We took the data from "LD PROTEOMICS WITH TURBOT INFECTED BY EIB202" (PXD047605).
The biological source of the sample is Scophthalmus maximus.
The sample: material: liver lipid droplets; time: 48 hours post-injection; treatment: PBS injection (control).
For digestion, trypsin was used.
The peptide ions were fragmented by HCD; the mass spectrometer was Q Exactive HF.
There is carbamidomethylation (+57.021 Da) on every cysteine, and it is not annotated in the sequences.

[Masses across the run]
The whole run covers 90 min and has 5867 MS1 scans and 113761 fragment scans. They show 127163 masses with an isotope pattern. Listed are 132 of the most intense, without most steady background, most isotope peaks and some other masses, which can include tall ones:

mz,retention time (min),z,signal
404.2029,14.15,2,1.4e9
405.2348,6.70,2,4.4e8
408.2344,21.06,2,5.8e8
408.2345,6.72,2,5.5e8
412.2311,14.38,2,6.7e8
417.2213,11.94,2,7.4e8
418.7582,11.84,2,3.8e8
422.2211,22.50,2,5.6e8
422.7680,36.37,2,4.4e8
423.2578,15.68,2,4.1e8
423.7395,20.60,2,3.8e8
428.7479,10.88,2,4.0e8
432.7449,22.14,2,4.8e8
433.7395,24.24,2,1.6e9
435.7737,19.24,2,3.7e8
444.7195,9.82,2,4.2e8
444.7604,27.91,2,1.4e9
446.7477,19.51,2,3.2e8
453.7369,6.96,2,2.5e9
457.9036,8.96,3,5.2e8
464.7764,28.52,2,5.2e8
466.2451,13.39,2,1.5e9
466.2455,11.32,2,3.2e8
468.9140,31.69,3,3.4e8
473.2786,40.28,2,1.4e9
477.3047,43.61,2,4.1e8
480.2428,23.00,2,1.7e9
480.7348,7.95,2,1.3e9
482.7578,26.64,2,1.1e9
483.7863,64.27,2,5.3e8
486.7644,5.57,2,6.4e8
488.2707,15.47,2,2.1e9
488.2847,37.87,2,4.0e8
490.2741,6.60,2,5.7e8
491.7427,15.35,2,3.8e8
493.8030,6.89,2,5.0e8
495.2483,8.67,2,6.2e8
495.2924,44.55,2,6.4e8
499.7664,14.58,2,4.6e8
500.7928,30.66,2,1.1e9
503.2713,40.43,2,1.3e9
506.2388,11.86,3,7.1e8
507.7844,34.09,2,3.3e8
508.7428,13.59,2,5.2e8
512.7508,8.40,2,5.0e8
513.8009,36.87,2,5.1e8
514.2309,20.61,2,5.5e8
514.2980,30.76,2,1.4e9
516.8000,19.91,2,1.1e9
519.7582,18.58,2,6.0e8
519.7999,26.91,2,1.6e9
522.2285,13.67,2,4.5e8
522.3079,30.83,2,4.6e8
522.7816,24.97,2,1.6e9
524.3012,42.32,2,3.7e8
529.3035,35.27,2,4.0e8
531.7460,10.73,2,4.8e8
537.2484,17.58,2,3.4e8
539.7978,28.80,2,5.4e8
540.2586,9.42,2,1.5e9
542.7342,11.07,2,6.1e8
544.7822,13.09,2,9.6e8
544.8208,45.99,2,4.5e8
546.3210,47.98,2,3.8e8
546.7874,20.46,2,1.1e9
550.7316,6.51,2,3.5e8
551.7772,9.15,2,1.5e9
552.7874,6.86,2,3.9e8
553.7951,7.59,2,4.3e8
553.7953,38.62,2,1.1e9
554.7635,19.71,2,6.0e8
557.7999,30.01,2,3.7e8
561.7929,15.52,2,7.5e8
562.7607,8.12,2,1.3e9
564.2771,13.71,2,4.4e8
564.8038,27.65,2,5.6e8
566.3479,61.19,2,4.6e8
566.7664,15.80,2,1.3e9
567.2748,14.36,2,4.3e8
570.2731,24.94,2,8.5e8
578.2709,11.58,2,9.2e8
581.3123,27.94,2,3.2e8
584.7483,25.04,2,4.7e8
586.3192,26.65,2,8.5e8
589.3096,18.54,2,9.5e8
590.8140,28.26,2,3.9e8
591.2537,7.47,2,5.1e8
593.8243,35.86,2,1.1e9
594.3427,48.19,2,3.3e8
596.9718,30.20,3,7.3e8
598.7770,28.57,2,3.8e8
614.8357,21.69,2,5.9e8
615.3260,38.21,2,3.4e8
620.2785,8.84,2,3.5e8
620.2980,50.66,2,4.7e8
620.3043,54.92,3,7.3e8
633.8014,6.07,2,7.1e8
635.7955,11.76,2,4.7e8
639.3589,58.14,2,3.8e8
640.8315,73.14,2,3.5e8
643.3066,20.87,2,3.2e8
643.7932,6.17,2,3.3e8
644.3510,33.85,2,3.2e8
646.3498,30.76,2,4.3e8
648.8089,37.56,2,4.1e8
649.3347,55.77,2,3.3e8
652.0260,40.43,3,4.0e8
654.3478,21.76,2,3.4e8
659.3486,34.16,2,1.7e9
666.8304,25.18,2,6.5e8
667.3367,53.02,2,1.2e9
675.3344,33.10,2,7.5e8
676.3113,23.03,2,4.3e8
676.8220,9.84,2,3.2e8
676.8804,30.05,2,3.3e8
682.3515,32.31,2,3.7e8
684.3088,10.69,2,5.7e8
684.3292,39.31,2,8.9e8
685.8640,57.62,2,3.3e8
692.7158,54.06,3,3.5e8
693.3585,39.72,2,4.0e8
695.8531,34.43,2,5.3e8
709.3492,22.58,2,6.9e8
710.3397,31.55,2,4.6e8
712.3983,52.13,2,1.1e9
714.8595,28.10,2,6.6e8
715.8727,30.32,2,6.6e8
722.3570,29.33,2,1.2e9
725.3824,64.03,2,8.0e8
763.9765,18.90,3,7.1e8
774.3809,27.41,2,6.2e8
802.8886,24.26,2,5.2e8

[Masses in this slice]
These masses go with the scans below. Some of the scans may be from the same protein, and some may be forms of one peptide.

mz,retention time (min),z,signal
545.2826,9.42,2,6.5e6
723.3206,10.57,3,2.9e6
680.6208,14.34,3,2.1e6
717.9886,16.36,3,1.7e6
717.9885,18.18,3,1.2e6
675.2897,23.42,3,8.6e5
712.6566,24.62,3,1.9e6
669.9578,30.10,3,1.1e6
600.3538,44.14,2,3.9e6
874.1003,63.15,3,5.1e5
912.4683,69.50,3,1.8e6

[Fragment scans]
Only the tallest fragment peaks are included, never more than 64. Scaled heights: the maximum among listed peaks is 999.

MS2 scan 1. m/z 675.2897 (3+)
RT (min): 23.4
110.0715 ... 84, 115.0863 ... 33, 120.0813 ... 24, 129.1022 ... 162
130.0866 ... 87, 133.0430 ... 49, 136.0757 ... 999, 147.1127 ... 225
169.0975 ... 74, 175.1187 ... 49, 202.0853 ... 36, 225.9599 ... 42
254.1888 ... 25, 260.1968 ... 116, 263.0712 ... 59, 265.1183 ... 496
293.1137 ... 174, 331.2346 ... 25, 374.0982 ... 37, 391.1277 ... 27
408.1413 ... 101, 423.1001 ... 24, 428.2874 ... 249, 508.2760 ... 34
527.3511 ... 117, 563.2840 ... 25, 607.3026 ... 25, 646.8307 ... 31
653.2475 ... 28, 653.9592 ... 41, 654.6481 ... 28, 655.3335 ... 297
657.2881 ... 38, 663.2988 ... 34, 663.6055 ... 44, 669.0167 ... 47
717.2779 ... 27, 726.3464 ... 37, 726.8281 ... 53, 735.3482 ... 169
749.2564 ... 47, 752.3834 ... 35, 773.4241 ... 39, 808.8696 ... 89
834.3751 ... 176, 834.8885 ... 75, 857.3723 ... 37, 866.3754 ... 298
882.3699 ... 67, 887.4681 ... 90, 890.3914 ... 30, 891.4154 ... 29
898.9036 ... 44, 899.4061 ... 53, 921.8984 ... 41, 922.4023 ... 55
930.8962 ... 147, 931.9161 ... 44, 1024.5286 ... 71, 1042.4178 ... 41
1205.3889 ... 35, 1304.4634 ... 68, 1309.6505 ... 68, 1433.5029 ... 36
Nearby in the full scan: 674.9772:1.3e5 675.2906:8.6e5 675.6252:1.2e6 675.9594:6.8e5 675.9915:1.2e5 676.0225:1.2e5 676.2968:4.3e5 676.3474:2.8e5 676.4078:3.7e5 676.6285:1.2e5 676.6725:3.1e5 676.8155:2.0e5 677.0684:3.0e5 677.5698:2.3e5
Peak assignments: 136.0757 = imm Y; 265.1183 = a2; 866.3754 = y15²⁺; 655.3335 = y12²⁺; 428.2874 = y4; 147.1127 = y1; 834.3751 = y15-CH4SO²⁺; 293.1137 = b2; 735.3482 = y13²⁺; 129.1022 = y1-H2O; 930.8962 = y16²⁺; 527.3511 = y5; 260.1968 = y2; 408.1413 = b3; 887.4681 = y8; 808.8696 = y14²⁺; 130.0866 = y1-NH3; 110.0715 = imm H; 169.0975 = internal PA; 1024.5286 = y9; 1309.6505 = y12; 263.0712 = internal DM[Oxidation]; 922.4023 = y16-H2O²⁺ iso1; 899.4061 = y16-CH4SO²⁺ iso1; 726.8281 = y13-NH3²⁺; 133.0430 = imm C(cam); 749.2564 = b12²⁺; 898.9036 = y16-CH4SO²⁺; 921.8984 = y16-H2O²⁺; 653.9592 = precursor-CH4SO³⁺; 773.4241 = y7; 726.3464 = y13-H2O²⁺; 857.3723 = y15-H2O²⁺; 1433.5029 = b12-CH4SO; 563.2840 = y10²⁺; 331.2346 = y3; 423.1001 = internal DM[Oxidation]C
Candidate: YEDM[Oxidation]CPSTHNMDVPAIK
How sure: very strong, 99%
Competing matches: n/a

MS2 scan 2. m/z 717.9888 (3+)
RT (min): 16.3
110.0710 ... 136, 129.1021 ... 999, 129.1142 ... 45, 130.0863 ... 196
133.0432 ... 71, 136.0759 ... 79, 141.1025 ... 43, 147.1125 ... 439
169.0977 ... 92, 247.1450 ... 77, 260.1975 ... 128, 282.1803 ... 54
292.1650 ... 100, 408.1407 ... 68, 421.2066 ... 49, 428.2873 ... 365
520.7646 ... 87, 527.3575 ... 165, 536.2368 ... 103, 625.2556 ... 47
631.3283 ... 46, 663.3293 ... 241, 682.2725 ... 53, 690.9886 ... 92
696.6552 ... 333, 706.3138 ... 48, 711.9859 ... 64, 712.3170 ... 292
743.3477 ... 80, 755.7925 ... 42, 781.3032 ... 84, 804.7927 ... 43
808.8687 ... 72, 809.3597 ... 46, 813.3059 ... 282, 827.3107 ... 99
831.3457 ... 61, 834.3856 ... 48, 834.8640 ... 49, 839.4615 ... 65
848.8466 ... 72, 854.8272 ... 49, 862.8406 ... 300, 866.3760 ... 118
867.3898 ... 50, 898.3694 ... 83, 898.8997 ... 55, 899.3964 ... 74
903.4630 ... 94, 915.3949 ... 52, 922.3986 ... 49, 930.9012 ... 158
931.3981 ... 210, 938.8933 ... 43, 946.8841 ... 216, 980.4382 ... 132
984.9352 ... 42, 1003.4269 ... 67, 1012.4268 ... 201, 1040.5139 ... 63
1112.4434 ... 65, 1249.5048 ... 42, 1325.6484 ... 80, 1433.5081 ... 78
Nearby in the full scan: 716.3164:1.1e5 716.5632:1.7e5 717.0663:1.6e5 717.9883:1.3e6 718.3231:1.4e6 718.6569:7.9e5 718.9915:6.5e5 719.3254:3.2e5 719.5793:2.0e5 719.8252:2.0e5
Relative to scan 1, this peptide measures about 128.10 Da heavier. Recurring here: scan 1's y1, y2, y4, y5, y14²⁺, y15²⁺ and y16²⁺. Shifted by that mass, divided by the ion's charge: scan 1's b2 to 421.2066 (b3 here), b3 to 536.2368 (b4 here), b12²⁺ to 813.3059 (b13²⁺ here).
Peak assignments: 129.1021 = y1-H2O; 147.1125 = y1; 428.2873 = y4; 696.6552 = precursor-CH4SO³⁺; 862.8406 = b14²⁺; 712.3170 = precursor-NH3³⁺; 813.3059 = b13²⁺; 663.3293 = y12²⁺; 946.8841 = b16²⁺; 931.3981 = y16²⁺ iso1; 1012.4268 = y17²⁺; 130.0863 = y1-NH3; 527.3575 = y5; 930.9012 = y16²⁺; 110.0710 = imm H; 980.4382 = y17-CH4SO²⁺; 260.1975 = y2; 866.3760 = y15²⁺; 536.2368 = b4; 292.1650 = b2; 827.3107 = b6; 903.4630 = y8; 169.0977 = internal PA; 520.7646 = y9²⁺; 743.3477 = y13²⁺; 1325.6484 = y12; 136.0759 = imm Y; 899.3964 = y16-CH4SO²⁺ iso1; 808.8687 = y14²⁺; 133.0432 = imm C(cam); 408.1407 = internal YED; 1003.4269 = b17²⁺; 839.4615 = y8-CH4SO; 1112.4434 = b9; 711.9859 = precursor-H2O³⁺; 1040.5139 = y9; 898.8997 = y16-CH4SO²⁺; 282.1803 = internal PAI; 682.2725 = b11²⁺; 922.3986 = y16-NH3²⁺; 421.2066 = b3; 834.3856 = y15-CH4SO²⁺; 625.2556 = b10²⁺; 631.3283 = y12-CH4SO²⁺; 804.7927 = b13-NH3²⁺; 141.1025 = internal PA-CO; 1249.5048 = b10; 755.7925 = b12²⁺
Candidate: KYEDMCPSTHNM[Oxidation]DVPAIK
How sure: very strong, 99%
Competing matches: n/a

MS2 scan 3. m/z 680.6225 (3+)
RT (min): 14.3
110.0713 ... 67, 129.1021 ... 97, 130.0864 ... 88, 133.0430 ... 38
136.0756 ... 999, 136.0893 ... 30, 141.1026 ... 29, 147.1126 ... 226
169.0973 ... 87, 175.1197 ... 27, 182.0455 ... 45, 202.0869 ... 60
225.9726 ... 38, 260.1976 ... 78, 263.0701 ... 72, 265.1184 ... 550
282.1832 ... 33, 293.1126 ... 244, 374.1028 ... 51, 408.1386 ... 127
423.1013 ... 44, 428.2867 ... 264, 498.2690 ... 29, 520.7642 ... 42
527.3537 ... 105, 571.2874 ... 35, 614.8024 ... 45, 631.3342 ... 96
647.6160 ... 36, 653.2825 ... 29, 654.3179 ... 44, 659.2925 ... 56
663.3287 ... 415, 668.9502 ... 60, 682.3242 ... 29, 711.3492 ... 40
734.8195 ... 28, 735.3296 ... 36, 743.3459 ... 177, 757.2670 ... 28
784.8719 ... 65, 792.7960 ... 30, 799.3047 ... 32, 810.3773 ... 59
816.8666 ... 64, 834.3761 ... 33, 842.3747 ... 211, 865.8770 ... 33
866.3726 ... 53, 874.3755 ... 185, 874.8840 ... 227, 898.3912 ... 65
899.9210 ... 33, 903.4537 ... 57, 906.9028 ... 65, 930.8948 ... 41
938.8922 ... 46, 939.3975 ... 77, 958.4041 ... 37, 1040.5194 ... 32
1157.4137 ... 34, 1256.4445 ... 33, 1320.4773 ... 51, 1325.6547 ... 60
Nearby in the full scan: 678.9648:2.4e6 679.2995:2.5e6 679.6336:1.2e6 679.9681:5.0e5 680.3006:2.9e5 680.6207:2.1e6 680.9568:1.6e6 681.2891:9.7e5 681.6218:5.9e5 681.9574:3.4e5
Relative to scan 1, the neutral mass is about 16.00 Da heavier. The peaks in common include scan 1's b2, b3, y1, y2, y4 and y5. Shifted by that mass, divided by the ion's charge: scan 1's y8 to 903.4537, y9 to 1040.5194, y10²⁺ to 571.2874, y12 to 1325.6547, y12²⁺ to 663.3287.
Peak assignments: 136.0756 = imm Y; 265.1184 = a2; 663.3287 = y12²⁺; 428.2867 = y4; 293.1126 = b2; 874.8840 = y15²⁺ iso1; 147.1126 = y1; 842.3747 = y15-CH4SO²⁺; 874.3755 = y15²⁺; 743.3459 = y13²⁺; 408.1386 = b3; 527.3537 = y5; 129.1021 = y1-H2O; 631.3342 = y12-CH4SO²⁺; 130.0864 = y1-NH3; 169.0973 = internal PA; 260.1976 = y2; 939.3975 = y16²⁺ iso1; 263.0701 = internal DM[Oxidation]; 110.0713 = imm H; 906.9028 = y16-CH4SO²⁺; 816.8666 = y14²⁺; 1325.6547 = y12; 903.4537 = y8; 659.2925 = precursor-CH4SO³⁺; 938.8922 = y16²⁺; 614.8024 = y11²⁺; 654.3179 = y12-H2O²⁺; 423.1013 = internal DM[Oxidation]C; 520.7642 = y9²⁺; 711.3492 = y13-CH4SO²⁺; 133.0430 = imm C(cam); 571.2874 = y10²⁺; 282.1832 = internal PAI; 1040.5194 = y9; 141.1026 = internal PA-CO
Candidate: YEDM[Oxidation]CPSTHNM[Oxidation]DVPAIK
How sure: very strong, 99%
Competing matches: n/a

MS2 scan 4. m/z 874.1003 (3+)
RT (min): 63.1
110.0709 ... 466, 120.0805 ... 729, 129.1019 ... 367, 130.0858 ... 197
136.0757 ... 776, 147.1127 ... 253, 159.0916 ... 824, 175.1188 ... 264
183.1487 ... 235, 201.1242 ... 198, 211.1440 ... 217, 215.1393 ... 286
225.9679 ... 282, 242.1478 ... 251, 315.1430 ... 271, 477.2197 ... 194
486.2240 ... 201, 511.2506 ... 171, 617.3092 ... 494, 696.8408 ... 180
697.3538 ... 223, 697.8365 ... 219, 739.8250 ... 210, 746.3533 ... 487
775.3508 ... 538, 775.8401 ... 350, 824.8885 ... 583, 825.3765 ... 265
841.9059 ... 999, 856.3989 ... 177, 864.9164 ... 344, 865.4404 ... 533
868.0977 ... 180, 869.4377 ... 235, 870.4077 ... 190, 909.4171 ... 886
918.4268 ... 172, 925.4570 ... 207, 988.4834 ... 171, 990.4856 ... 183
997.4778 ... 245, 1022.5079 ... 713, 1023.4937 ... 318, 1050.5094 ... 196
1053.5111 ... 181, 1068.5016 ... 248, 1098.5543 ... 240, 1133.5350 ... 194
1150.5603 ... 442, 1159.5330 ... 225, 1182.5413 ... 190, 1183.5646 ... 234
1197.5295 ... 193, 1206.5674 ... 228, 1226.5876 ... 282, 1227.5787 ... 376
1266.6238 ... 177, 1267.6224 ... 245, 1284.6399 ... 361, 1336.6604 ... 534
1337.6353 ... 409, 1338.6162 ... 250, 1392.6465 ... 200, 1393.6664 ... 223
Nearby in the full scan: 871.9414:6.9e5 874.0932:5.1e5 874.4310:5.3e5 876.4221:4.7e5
Peak assignments: 909.4171 = y6; 159.0916 = imm W; 136.0757 = imm Y; 1022.5079 = y7; 1336.6604 = y9; 865.4404 = b9-H2O; 617.3092 = y4; 746.3533 = y5; 1150.5603 = y8; 1284.6399 = b13; 215.1393 = b2; 175.1188 = y1; 1267.6224 = b13-NH3; 869.4377 = y13²⁺; 1133.5350 = y8-NH3; 868.0977 = precursor-H2O³⁺; 1266.6238 = b13-H2O; 511.2506 = internal PEQGV
Candidate: LTPEQGVTGSNTVWQLYEWQQR
How sure: strong, 90%
Competing matches: n/a

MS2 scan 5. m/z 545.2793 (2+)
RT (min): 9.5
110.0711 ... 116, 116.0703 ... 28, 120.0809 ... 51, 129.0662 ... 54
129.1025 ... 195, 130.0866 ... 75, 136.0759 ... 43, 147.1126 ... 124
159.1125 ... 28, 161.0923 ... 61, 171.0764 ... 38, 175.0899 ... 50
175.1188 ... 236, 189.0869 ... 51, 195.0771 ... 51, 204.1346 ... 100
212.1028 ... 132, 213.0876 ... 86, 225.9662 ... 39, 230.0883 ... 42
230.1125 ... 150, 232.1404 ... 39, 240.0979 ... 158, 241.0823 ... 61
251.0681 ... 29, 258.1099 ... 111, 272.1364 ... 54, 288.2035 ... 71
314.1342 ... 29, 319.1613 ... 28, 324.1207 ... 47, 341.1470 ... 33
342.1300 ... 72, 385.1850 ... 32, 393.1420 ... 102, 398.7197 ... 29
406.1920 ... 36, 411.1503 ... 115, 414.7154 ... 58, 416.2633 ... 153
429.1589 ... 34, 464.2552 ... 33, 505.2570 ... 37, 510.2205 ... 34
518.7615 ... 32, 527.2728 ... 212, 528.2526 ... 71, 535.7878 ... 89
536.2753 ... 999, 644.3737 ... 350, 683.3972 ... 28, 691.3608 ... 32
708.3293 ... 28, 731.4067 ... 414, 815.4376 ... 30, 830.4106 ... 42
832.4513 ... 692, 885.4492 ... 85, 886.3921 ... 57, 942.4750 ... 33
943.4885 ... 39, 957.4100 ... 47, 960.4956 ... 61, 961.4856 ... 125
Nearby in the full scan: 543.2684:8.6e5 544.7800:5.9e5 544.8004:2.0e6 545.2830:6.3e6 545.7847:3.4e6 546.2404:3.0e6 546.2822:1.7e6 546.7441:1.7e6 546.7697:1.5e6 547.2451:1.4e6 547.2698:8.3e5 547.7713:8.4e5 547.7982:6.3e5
Peak assignments: 536.2753 = precursor-H2O²⁺; 832.4513 = y7; 731.4067 = y6; 644.3737 = y5; 175.1188 = y1; 240.0979 = b2-H2O; 416.2633 = y3; 230.1125 = a2; 961.4856 = y8; 258.1099 = b2; 342.1300 = b3-NH3; 288.2035 = y2; 161.0923 = internal TS-CO; 241.0823 = b2-NH3; 189.0869 = internal TS; 943.4885 = y8-H2O; 171.0764 = internal TS-H2O; 429.1589 = b4-NH3; 341.1470 = b3-H2O; 815.4376 = y7-NH3
Candidate: QETSVEQLR
How sure: very strong, 99%
Competing matches: n/a

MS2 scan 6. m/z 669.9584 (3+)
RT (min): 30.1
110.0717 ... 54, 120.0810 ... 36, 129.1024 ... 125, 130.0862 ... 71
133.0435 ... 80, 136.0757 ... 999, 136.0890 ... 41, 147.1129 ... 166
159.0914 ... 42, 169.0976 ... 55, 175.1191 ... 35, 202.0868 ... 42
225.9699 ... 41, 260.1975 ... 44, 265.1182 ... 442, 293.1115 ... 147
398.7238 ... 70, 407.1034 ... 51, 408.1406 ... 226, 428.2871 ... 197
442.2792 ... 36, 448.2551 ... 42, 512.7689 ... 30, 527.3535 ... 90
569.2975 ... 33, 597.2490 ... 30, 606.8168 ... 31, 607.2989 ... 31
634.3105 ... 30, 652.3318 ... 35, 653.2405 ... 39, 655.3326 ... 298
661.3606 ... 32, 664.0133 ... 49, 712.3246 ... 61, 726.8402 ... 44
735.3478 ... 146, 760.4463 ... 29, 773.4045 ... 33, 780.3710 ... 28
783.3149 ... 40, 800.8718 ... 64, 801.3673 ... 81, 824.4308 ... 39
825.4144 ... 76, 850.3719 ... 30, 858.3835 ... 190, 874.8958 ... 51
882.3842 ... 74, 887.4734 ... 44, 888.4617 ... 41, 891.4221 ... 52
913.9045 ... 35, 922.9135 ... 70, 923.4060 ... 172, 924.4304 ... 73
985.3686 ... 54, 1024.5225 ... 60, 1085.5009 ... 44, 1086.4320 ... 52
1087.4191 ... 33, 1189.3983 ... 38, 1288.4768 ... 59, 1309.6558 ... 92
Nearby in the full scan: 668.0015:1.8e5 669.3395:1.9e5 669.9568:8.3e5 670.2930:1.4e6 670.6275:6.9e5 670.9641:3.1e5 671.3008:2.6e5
Relative to scan 1, the neutral mass is about 15.99 Da lighter. Shared peaks include scan 1's y2, y4, y5, y8, y9, y12, y12²⁺ and y13²⁺. Shifted by that mass, divided by the ion's charge: scan 1's y14²⁺ to 800.8718, y15²⁺ to 858.3835, y16²⁺ to 922.9135.
Peak assignments: 136.0757 = imm Y; 265.1182 = a2; 655.3326 = y12²⁺; 408.1406 = b3; 428.2871 = y4; 858.3835 = y15²⁺; 147.1129 = y1; 293.1115 = b2; 735.3478 = y13²⁺; 129.1024 = y1-H2O; 1309.6558 = y12; 527.3535 = y5; 801.3673 = y14²⁺ iso1; 133.0435 = imm C(cam); 130.0862 = y1-NH3; 922.9135 = y16²⁺; 800.8718 = y14²⁺; 1024.5225 = y9; 169.0976 = internal PA; 110.0717 = imm H; 407.1034 = internal DMC; 726.8402 = y13-NH3²⁺; 887.4734 = y8; 260.1975 = y2; 913.9045 = y16-H2O²⁺; 512.7689 = y9²⁺
Candidate: YEDMCPSTHNMDVPAIK
How sure: very strong, 99%
Competing matches: n/a

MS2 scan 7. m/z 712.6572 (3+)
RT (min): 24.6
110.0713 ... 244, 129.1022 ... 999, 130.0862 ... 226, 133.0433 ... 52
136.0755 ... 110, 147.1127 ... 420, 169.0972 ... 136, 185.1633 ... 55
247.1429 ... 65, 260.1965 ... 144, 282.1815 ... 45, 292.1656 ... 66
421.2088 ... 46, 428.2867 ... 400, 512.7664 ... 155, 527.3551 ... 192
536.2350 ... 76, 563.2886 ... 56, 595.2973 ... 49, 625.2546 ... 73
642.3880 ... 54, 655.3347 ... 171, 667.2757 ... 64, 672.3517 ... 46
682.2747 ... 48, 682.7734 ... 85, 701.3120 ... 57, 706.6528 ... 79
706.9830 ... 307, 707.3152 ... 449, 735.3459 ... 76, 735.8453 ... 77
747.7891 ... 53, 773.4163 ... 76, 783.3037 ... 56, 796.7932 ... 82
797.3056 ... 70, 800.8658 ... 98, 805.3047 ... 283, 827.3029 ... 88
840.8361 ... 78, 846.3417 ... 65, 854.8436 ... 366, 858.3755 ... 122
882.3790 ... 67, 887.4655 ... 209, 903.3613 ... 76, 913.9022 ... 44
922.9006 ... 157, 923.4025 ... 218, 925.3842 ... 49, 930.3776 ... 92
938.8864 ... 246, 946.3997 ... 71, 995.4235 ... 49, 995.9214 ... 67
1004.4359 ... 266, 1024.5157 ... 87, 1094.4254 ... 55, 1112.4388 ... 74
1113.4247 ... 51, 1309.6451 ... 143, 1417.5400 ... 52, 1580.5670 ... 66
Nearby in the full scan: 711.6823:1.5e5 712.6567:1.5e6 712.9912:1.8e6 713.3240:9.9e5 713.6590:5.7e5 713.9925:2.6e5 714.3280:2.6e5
Relative to scan 2, the neutral mass is about 15.99 Da lighter. The peaks in common include that scan's b6, b9, b10²⁺, b11²⁺, y1, y2, y4 and y5. Shifted by that mass, divided by the ion's charge: scan 2's b12²⁺ to 747.7891, b13²⁺ to 805.3047, b14²⁺ to 854.8436, b16²⁺ to 938.8864, b17²⁺ to 995.4235.
Peak assignments: 129.1022 = y1-H2O; 707.3152 = precursor-NH3³⁺ iso1; 147.1127 = y1; 428.2867 = y4; 854.8436 = b14²⁺; 706.9830 = precursor-NH3³⁺; 805.3047 = b13²⁺; 1004.4359 = y17²⁺; 938.8864 = b16²⁺; 110.0713 = imm H; 130.0862 = y1-NH3; 923.4025 = y16²⁺ iso1; 887.4655 = y8; 527.3551 = y5; 655.3347 = y12²⁺; 922.9006 = y16²⁺; 512.7664 = y9²⁺; 260.1965 = y2; 1309.6451 = y12; 169.0972 = internal PA; 858.3755 = y15²⁺; 136.0755 = imm Y; 800.8658 = y14²⁺; 930.3776 = b16-NH3²⁺; 827.3029 = b6; 1024.5157 = y9; 796.7932 = b13-NH3²⁺; 706.6528 = precursor-H2O³⁺; 735.8453 = y13²⁺ iso1; 536.2350 = b4; 903.3613 = b15²⁺; 773.4163 = y7; 735.3459 = y13²⁺; 1112.4388 = b9; 625.2546 = b10²⁺; 995.9214 = y17-NH3²⁺; 292.1656 = b2; 667.2757 = b5; 563.2886 = y10²⁺; 1094.4254 = b9-H2O; 642.3880 = y6; 747.7891 = b12²⁺; 133.0433 = imm C(cam); 995.4235 = b17²⁺; 682.2747 = b11²⁺; 421.2088 = b3; 282.1815 = internal PAI; 913.9022 = y16-H2O²⁺
Candidate: KYEDMCPSTHNMDVPAIK
How sure: very strong, 99%
Competing matches: n/a

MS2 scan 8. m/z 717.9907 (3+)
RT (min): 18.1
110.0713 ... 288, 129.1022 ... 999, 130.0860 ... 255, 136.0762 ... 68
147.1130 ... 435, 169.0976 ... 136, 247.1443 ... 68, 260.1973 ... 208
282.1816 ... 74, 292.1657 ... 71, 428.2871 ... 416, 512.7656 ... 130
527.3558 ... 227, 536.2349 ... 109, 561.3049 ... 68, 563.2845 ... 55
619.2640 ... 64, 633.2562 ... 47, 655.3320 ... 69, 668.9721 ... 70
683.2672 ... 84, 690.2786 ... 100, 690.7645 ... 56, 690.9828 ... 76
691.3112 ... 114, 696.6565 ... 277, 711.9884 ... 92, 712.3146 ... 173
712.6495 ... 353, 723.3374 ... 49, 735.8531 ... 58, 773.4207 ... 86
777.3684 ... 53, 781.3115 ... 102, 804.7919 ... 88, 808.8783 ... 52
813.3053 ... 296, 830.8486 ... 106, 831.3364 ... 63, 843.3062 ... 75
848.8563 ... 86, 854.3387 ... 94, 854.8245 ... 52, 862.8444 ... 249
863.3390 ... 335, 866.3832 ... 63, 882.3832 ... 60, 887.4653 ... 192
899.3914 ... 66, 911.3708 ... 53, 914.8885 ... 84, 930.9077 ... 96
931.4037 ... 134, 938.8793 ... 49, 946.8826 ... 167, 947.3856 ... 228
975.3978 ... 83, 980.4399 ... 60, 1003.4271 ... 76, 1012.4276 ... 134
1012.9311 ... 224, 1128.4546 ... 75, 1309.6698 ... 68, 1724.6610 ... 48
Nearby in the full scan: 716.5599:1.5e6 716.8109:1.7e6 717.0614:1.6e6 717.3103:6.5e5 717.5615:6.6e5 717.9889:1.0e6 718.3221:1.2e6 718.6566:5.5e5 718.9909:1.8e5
Same precursor as scan 2, but 2 min later. A modification may sit on another residue here, which would move the fragments between the two sites. The peaks in common include scan 2's y1, y2, y4, y5, y14²⁺, y15²⁺, y16²⁺ and y17²⁺.
Peak assignments: 129.1022 = y1-H2O; 147.1130 = y1; 428.2871 = y4; 712.6495 = precursor-NH3³⁺ iso1; 863.3390 = b14²⁺ iso1; 813.3053 = b13²⁺; 110.0713 = imm H; 696.6565 = precursor-CH4SO³⁺; 130.0860 = y1-NH3; 862.8444 = b14²⁺; 947.3856 = b16²⁺ iso1; 527.3558 = y5; 1012.9311 = y17²⁺ iso1; 260.1973 = y2; 887.4653 = y8; 712.3146 = precursor-NH3³⁺; 946.8826 = b16²⁺; 169.0976 = internal PA; 931.4037 = y16²⁺ iso1; 1012.4276 = y17²⁺; 512.7656 = y9²⁺; 536.2349 = b4; 690.2786 = b11²⁺; 930.9077 = y16²⁺; 854.3387 = b14-NH3²⁺; 711.9884 = precursor-H2O³⁺; 804.7919 = b13-NH3²⁺; 773.4207 = y7; 683.2672 = b5; 1003.4271 = b17²⁺; 1128.4546 = b9; 843.3062 = b6; 282.1816 = internal PAI; 292.1657 = b2; 655.3320 = y12²⁺; 1309.6698 = y12; 136.0762 = imm Y; 866.3832 = y15²⁺; 980.4399 = y17-CH4SO²⁺; 563.2845 = y10²⁺; 911.3708 = b15²⁺; 808.8783 = y14²⁺; 1724.6610 = b14; 633.2562 = b10²⁺
Candidate: KYEDM[Oxidation]CPSTHNMDVPAIK
How sure: very strong, 99%
Competing matches: n/a

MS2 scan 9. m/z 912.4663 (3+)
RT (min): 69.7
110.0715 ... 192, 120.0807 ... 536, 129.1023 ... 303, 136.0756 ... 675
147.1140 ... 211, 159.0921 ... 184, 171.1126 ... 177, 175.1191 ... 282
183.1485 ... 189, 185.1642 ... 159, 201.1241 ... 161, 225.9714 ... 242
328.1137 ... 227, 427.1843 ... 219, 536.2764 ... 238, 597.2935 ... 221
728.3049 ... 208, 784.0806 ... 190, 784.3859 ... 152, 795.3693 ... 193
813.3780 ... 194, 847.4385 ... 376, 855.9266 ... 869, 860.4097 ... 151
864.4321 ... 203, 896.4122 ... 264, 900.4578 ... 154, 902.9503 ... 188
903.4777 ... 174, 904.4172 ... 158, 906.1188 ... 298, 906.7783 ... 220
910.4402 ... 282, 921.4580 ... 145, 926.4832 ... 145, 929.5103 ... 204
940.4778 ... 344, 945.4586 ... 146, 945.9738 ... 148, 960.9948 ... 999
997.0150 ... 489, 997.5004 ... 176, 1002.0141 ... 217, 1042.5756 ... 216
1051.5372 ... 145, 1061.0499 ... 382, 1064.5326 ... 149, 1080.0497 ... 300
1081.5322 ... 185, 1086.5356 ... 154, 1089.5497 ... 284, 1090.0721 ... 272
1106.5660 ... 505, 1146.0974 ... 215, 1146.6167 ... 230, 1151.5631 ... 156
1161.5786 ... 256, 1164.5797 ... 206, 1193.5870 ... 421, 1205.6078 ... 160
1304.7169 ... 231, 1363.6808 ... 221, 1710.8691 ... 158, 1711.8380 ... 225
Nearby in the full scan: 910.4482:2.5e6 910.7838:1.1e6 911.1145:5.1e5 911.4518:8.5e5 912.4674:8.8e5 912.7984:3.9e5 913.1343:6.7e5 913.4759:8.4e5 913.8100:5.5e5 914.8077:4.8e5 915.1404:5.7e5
Peak assignments: 960.9948 = y18²⁺; 855.9266 = y16²⁺; 136.0756 = imm Y; 1106.5660 = y10; 1193.5870 = y11; 1061.0499 = y20²⁺; 1089.5497 = y21²⁺; 175.1191 = y1; 910.4402 = y8; 328.1137 = b3-H2O; 597.2935 = y11²⁺; 1363.6808 = y13; 906.7783 = precursor-NH3³⁺; 427.1843 = b4-H2O; 1146.0974 = y22²⁺; 110.0715 = imm H; 903.4777 = y17-H2O²⁺; 1710.8691 = y16
Candidate: EESVLGSIPLPSYGISPVGPEDHISR
How sure: strong, 90%
Competing matches: n/a

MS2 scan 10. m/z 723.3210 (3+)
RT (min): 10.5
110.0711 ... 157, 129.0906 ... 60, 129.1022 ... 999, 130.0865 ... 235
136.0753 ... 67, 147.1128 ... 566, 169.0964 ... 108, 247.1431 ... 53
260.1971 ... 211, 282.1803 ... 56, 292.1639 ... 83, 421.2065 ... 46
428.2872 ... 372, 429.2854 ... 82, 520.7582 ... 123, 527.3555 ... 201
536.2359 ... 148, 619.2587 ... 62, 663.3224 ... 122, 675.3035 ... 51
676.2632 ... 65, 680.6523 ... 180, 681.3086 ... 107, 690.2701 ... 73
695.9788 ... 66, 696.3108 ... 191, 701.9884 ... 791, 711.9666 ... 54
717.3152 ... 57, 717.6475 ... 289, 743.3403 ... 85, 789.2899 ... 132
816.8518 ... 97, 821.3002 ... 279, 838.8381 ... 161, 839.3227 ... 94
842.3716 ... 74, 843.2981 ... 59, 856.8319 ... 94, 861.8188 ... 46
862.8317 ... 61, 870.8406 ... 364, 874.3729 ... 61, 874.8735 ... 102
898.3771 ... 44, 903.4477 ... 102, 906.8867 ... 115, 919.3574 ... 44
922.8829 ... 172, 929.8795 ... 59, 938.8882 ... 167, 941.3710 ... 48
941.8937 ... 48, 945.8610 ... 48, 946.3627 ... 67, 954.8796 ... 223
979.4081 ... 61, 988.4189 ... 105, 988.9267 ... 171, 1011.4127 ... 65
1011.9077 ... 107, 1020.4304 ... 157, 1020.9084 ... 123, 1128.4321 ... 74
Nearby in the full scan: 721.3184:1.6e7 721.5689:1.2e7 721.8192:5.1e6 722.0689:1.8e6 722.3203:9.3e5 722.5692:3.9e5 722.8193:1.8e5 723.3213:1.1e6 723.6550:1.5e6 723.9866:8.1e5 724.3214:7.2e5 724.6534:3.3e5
Against scan 8, the neutral mass is about 15.99 Da heavier. Shared peaks include that scan's b4, b6, b9, b11²⁺, y1, y2, y4 and y5. Moved by the same mass, divided by the ion's charge: scan 8's b13²⁺ to 821.3002, b14²⁺ to 870.8406, b15²⁺ to 919.3574, b16²⁺ to 954.8796, b17²⁺ to 1011.4127.
Peak assignments: 129.1022 = y1-H2O; 701.9884 = precursor-CH4SO³⁺; 147.1128 = y1; 428.2872 = y4; 870.8406 = b14²⁺; 717.6475 = precursor-NH3³⁺; 821.3002 = b13²⁺; 130.0865 = y1-NH3; 954.8796 = b16²⁺; 260.1971 = y2; 527.3555 = y5; 938.8882 = y16²⁺; 110.0711 = imm H; 1020.4304 = y17²⁺; 536.2359 = b4; 520.7582 = y9²⁺; 663.3224 = y12²⁺; 169.0964 = internal PA; 1011.9077 = y17-NH3²⁺; 874.8735 = y15²⁺ iso1; 903.4477 = y8; 816.8518 = y14²⁺; 743.3403 = y13²⁺; 292.1639 = b2; 1128.4321 = b9; 842.3716 = y15-CH4SO²⁺; 690.2701 = b11²⁺; 136.0753 = imm Y; 946.3627 = b16-NH3²⁺; 1011.4127 = b17²⁺; 874.3729 = y15²⁺; 843.2981 = b6; 929.8795 = y16-H2O²⁺; 717.3152 = precursor-H2O³⁺; 282.1803 = internal PAI; 945.8610 = b16-H2O²⁺; 421.2065 = b3; 861.8188 = b14-H2O²⁺; 919.3574 = b15²⁺
Candidate: KYEDM[Oxidation]CPSTHNM[Oxidation]DVPAIK
How sure: very strong, 99%
Competing matches: n/a

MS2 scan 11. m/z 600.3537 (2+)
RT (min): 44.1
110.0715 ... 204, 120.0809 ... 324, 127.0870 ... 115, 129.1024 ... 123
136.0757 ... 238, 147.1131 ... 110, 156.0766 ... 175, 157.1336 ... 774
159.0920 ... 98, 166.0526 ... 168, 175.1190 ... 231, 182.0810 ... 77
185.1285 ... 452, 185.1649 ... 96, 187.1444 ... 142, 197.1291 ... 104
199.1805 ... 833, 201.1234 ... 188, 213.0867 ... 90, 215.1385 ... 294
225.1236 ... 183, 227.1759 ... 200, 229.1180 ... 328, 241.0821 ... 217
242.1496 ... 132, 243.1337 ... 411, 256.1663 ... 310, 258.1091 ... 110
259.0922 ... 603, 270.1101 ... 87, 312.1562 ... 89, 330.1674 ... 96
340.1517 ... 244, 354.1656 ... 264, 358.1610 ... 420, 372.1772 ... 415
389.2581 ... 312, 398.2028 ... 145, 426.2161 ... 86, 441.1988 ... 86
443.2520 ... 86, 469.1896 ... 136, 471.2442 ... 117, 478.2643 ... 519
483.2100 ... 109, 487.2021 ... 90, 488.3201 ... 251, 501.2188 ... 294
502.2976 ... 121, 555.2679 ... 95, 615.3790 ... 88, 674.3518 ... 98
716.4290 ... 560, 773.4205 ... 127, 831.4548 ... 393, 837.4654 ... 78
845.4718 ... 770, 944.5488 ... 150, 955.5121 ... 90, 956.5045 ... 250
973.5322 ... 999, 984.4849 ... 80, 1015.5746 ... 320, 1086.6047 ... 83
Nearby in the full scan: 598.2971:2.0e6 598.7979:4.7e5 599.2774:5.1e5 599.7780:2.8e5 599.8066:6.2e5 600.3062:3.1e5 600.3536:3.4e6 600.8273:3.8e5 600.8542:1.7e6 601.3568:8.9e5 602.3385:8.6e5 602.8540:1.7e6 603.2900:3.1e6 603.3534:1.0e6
Peak assignments: 973.5322 = y8; 199.1805 = a2; 845.4718 = y7; 716.4290 = y6; 478.2643 = y8-H2O²⁺; 358.1610 = internal EDL; 488.3201 = y4; 956.5045 = y8-NH3; 340.1517 = internal EDL-H2O; 175.1190 = y1; 227.1759 = b2; 955.5121 = y8-H2O; 1086.6047 = y9
Candidate: LLQEDLVTIR
How sure: very strong, 99%
Competing matches: n/a

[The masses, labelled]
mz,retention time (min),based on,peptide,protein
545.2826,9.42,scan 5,QETSVEQLR,Putative pleckstrin-likey domain-containing family A member 7-like (A0A2U9BUR5)
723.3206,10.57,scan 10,KYEDM[Oxidation]CPSTHNM[Oxidation]DVPAIK,Translation initiation factor 5A C-terminal domain-containing protein (A0A6A4S8N5)
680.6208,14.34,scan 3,YEDM[Oxidation]CPSTHNM[Oxidation]DVPAIK,Translation initiation factor 5A C-terminal domain-containing protein (A0A6A4S8N5)
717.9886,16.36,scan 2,KYEDMCPSTHNM[Oxidation]DVPAIK,Translation initiation factor 5A C-terminal domain-containing protein (A0A6A4S8N5)
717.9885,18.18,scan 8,KYEDM[Oxidation]CPSTHNMDVPAIK,Translation initiation factor 5A C-terminal domain-containing protein (A0A6A4S8N5)
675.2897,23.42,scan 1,YEDM[Oxidation]CPSTHNMDVPAIK,Translation initiation factor 5A C-terminal domain-containing protein (A0A6A4S8N5)
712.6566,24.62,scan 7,KYEDMCPSTHNMDVPAIK,Translation initiation factor 5A C-terminal domain-containing protein (A0A6A4S8N5)
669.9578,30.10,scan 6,YEDMCPSTHNMDVPAIK,Translation initiation factor 5A C-terminal domain-containing protein (A0A6A4S8N5)
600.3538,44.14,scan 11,LLQEDLVTIR,Putative pleckstrin-likey domain-containing family A member 7-like (A0A2U9BUR5)
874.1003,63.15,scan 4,LTPEQGVTGSNTVWQLYEWQQR,Putative pleckstrin-likey domain-containing family A member 7-like (A0A2U9BUR5)
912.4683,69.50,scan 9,EESVLGSIPLPSYGISPVGPEDHISR,Putative pleckstrin-likey domain-containing family A member 7-like (A0A2U9BUR5)

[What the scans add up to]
- Scans 1, 2, 3, 6, 7, 8 and 10: 2 peptides of Translation initiation factor 5A C-terminal domain-containing protein (F2P81_019665, A0A6A4S8N5). These scans cover residues 124-141 of its 211 residues.
- Scans 4, 5, 9 and 11: 4 peptides of Putative pleckstrin-likey domain-containing family A member 7-like (SMAX5B_018848, A0A2U9BUR5). These scans cover residues 362-387, 689-710, 946-955 and 975-983 of its 1445 residues.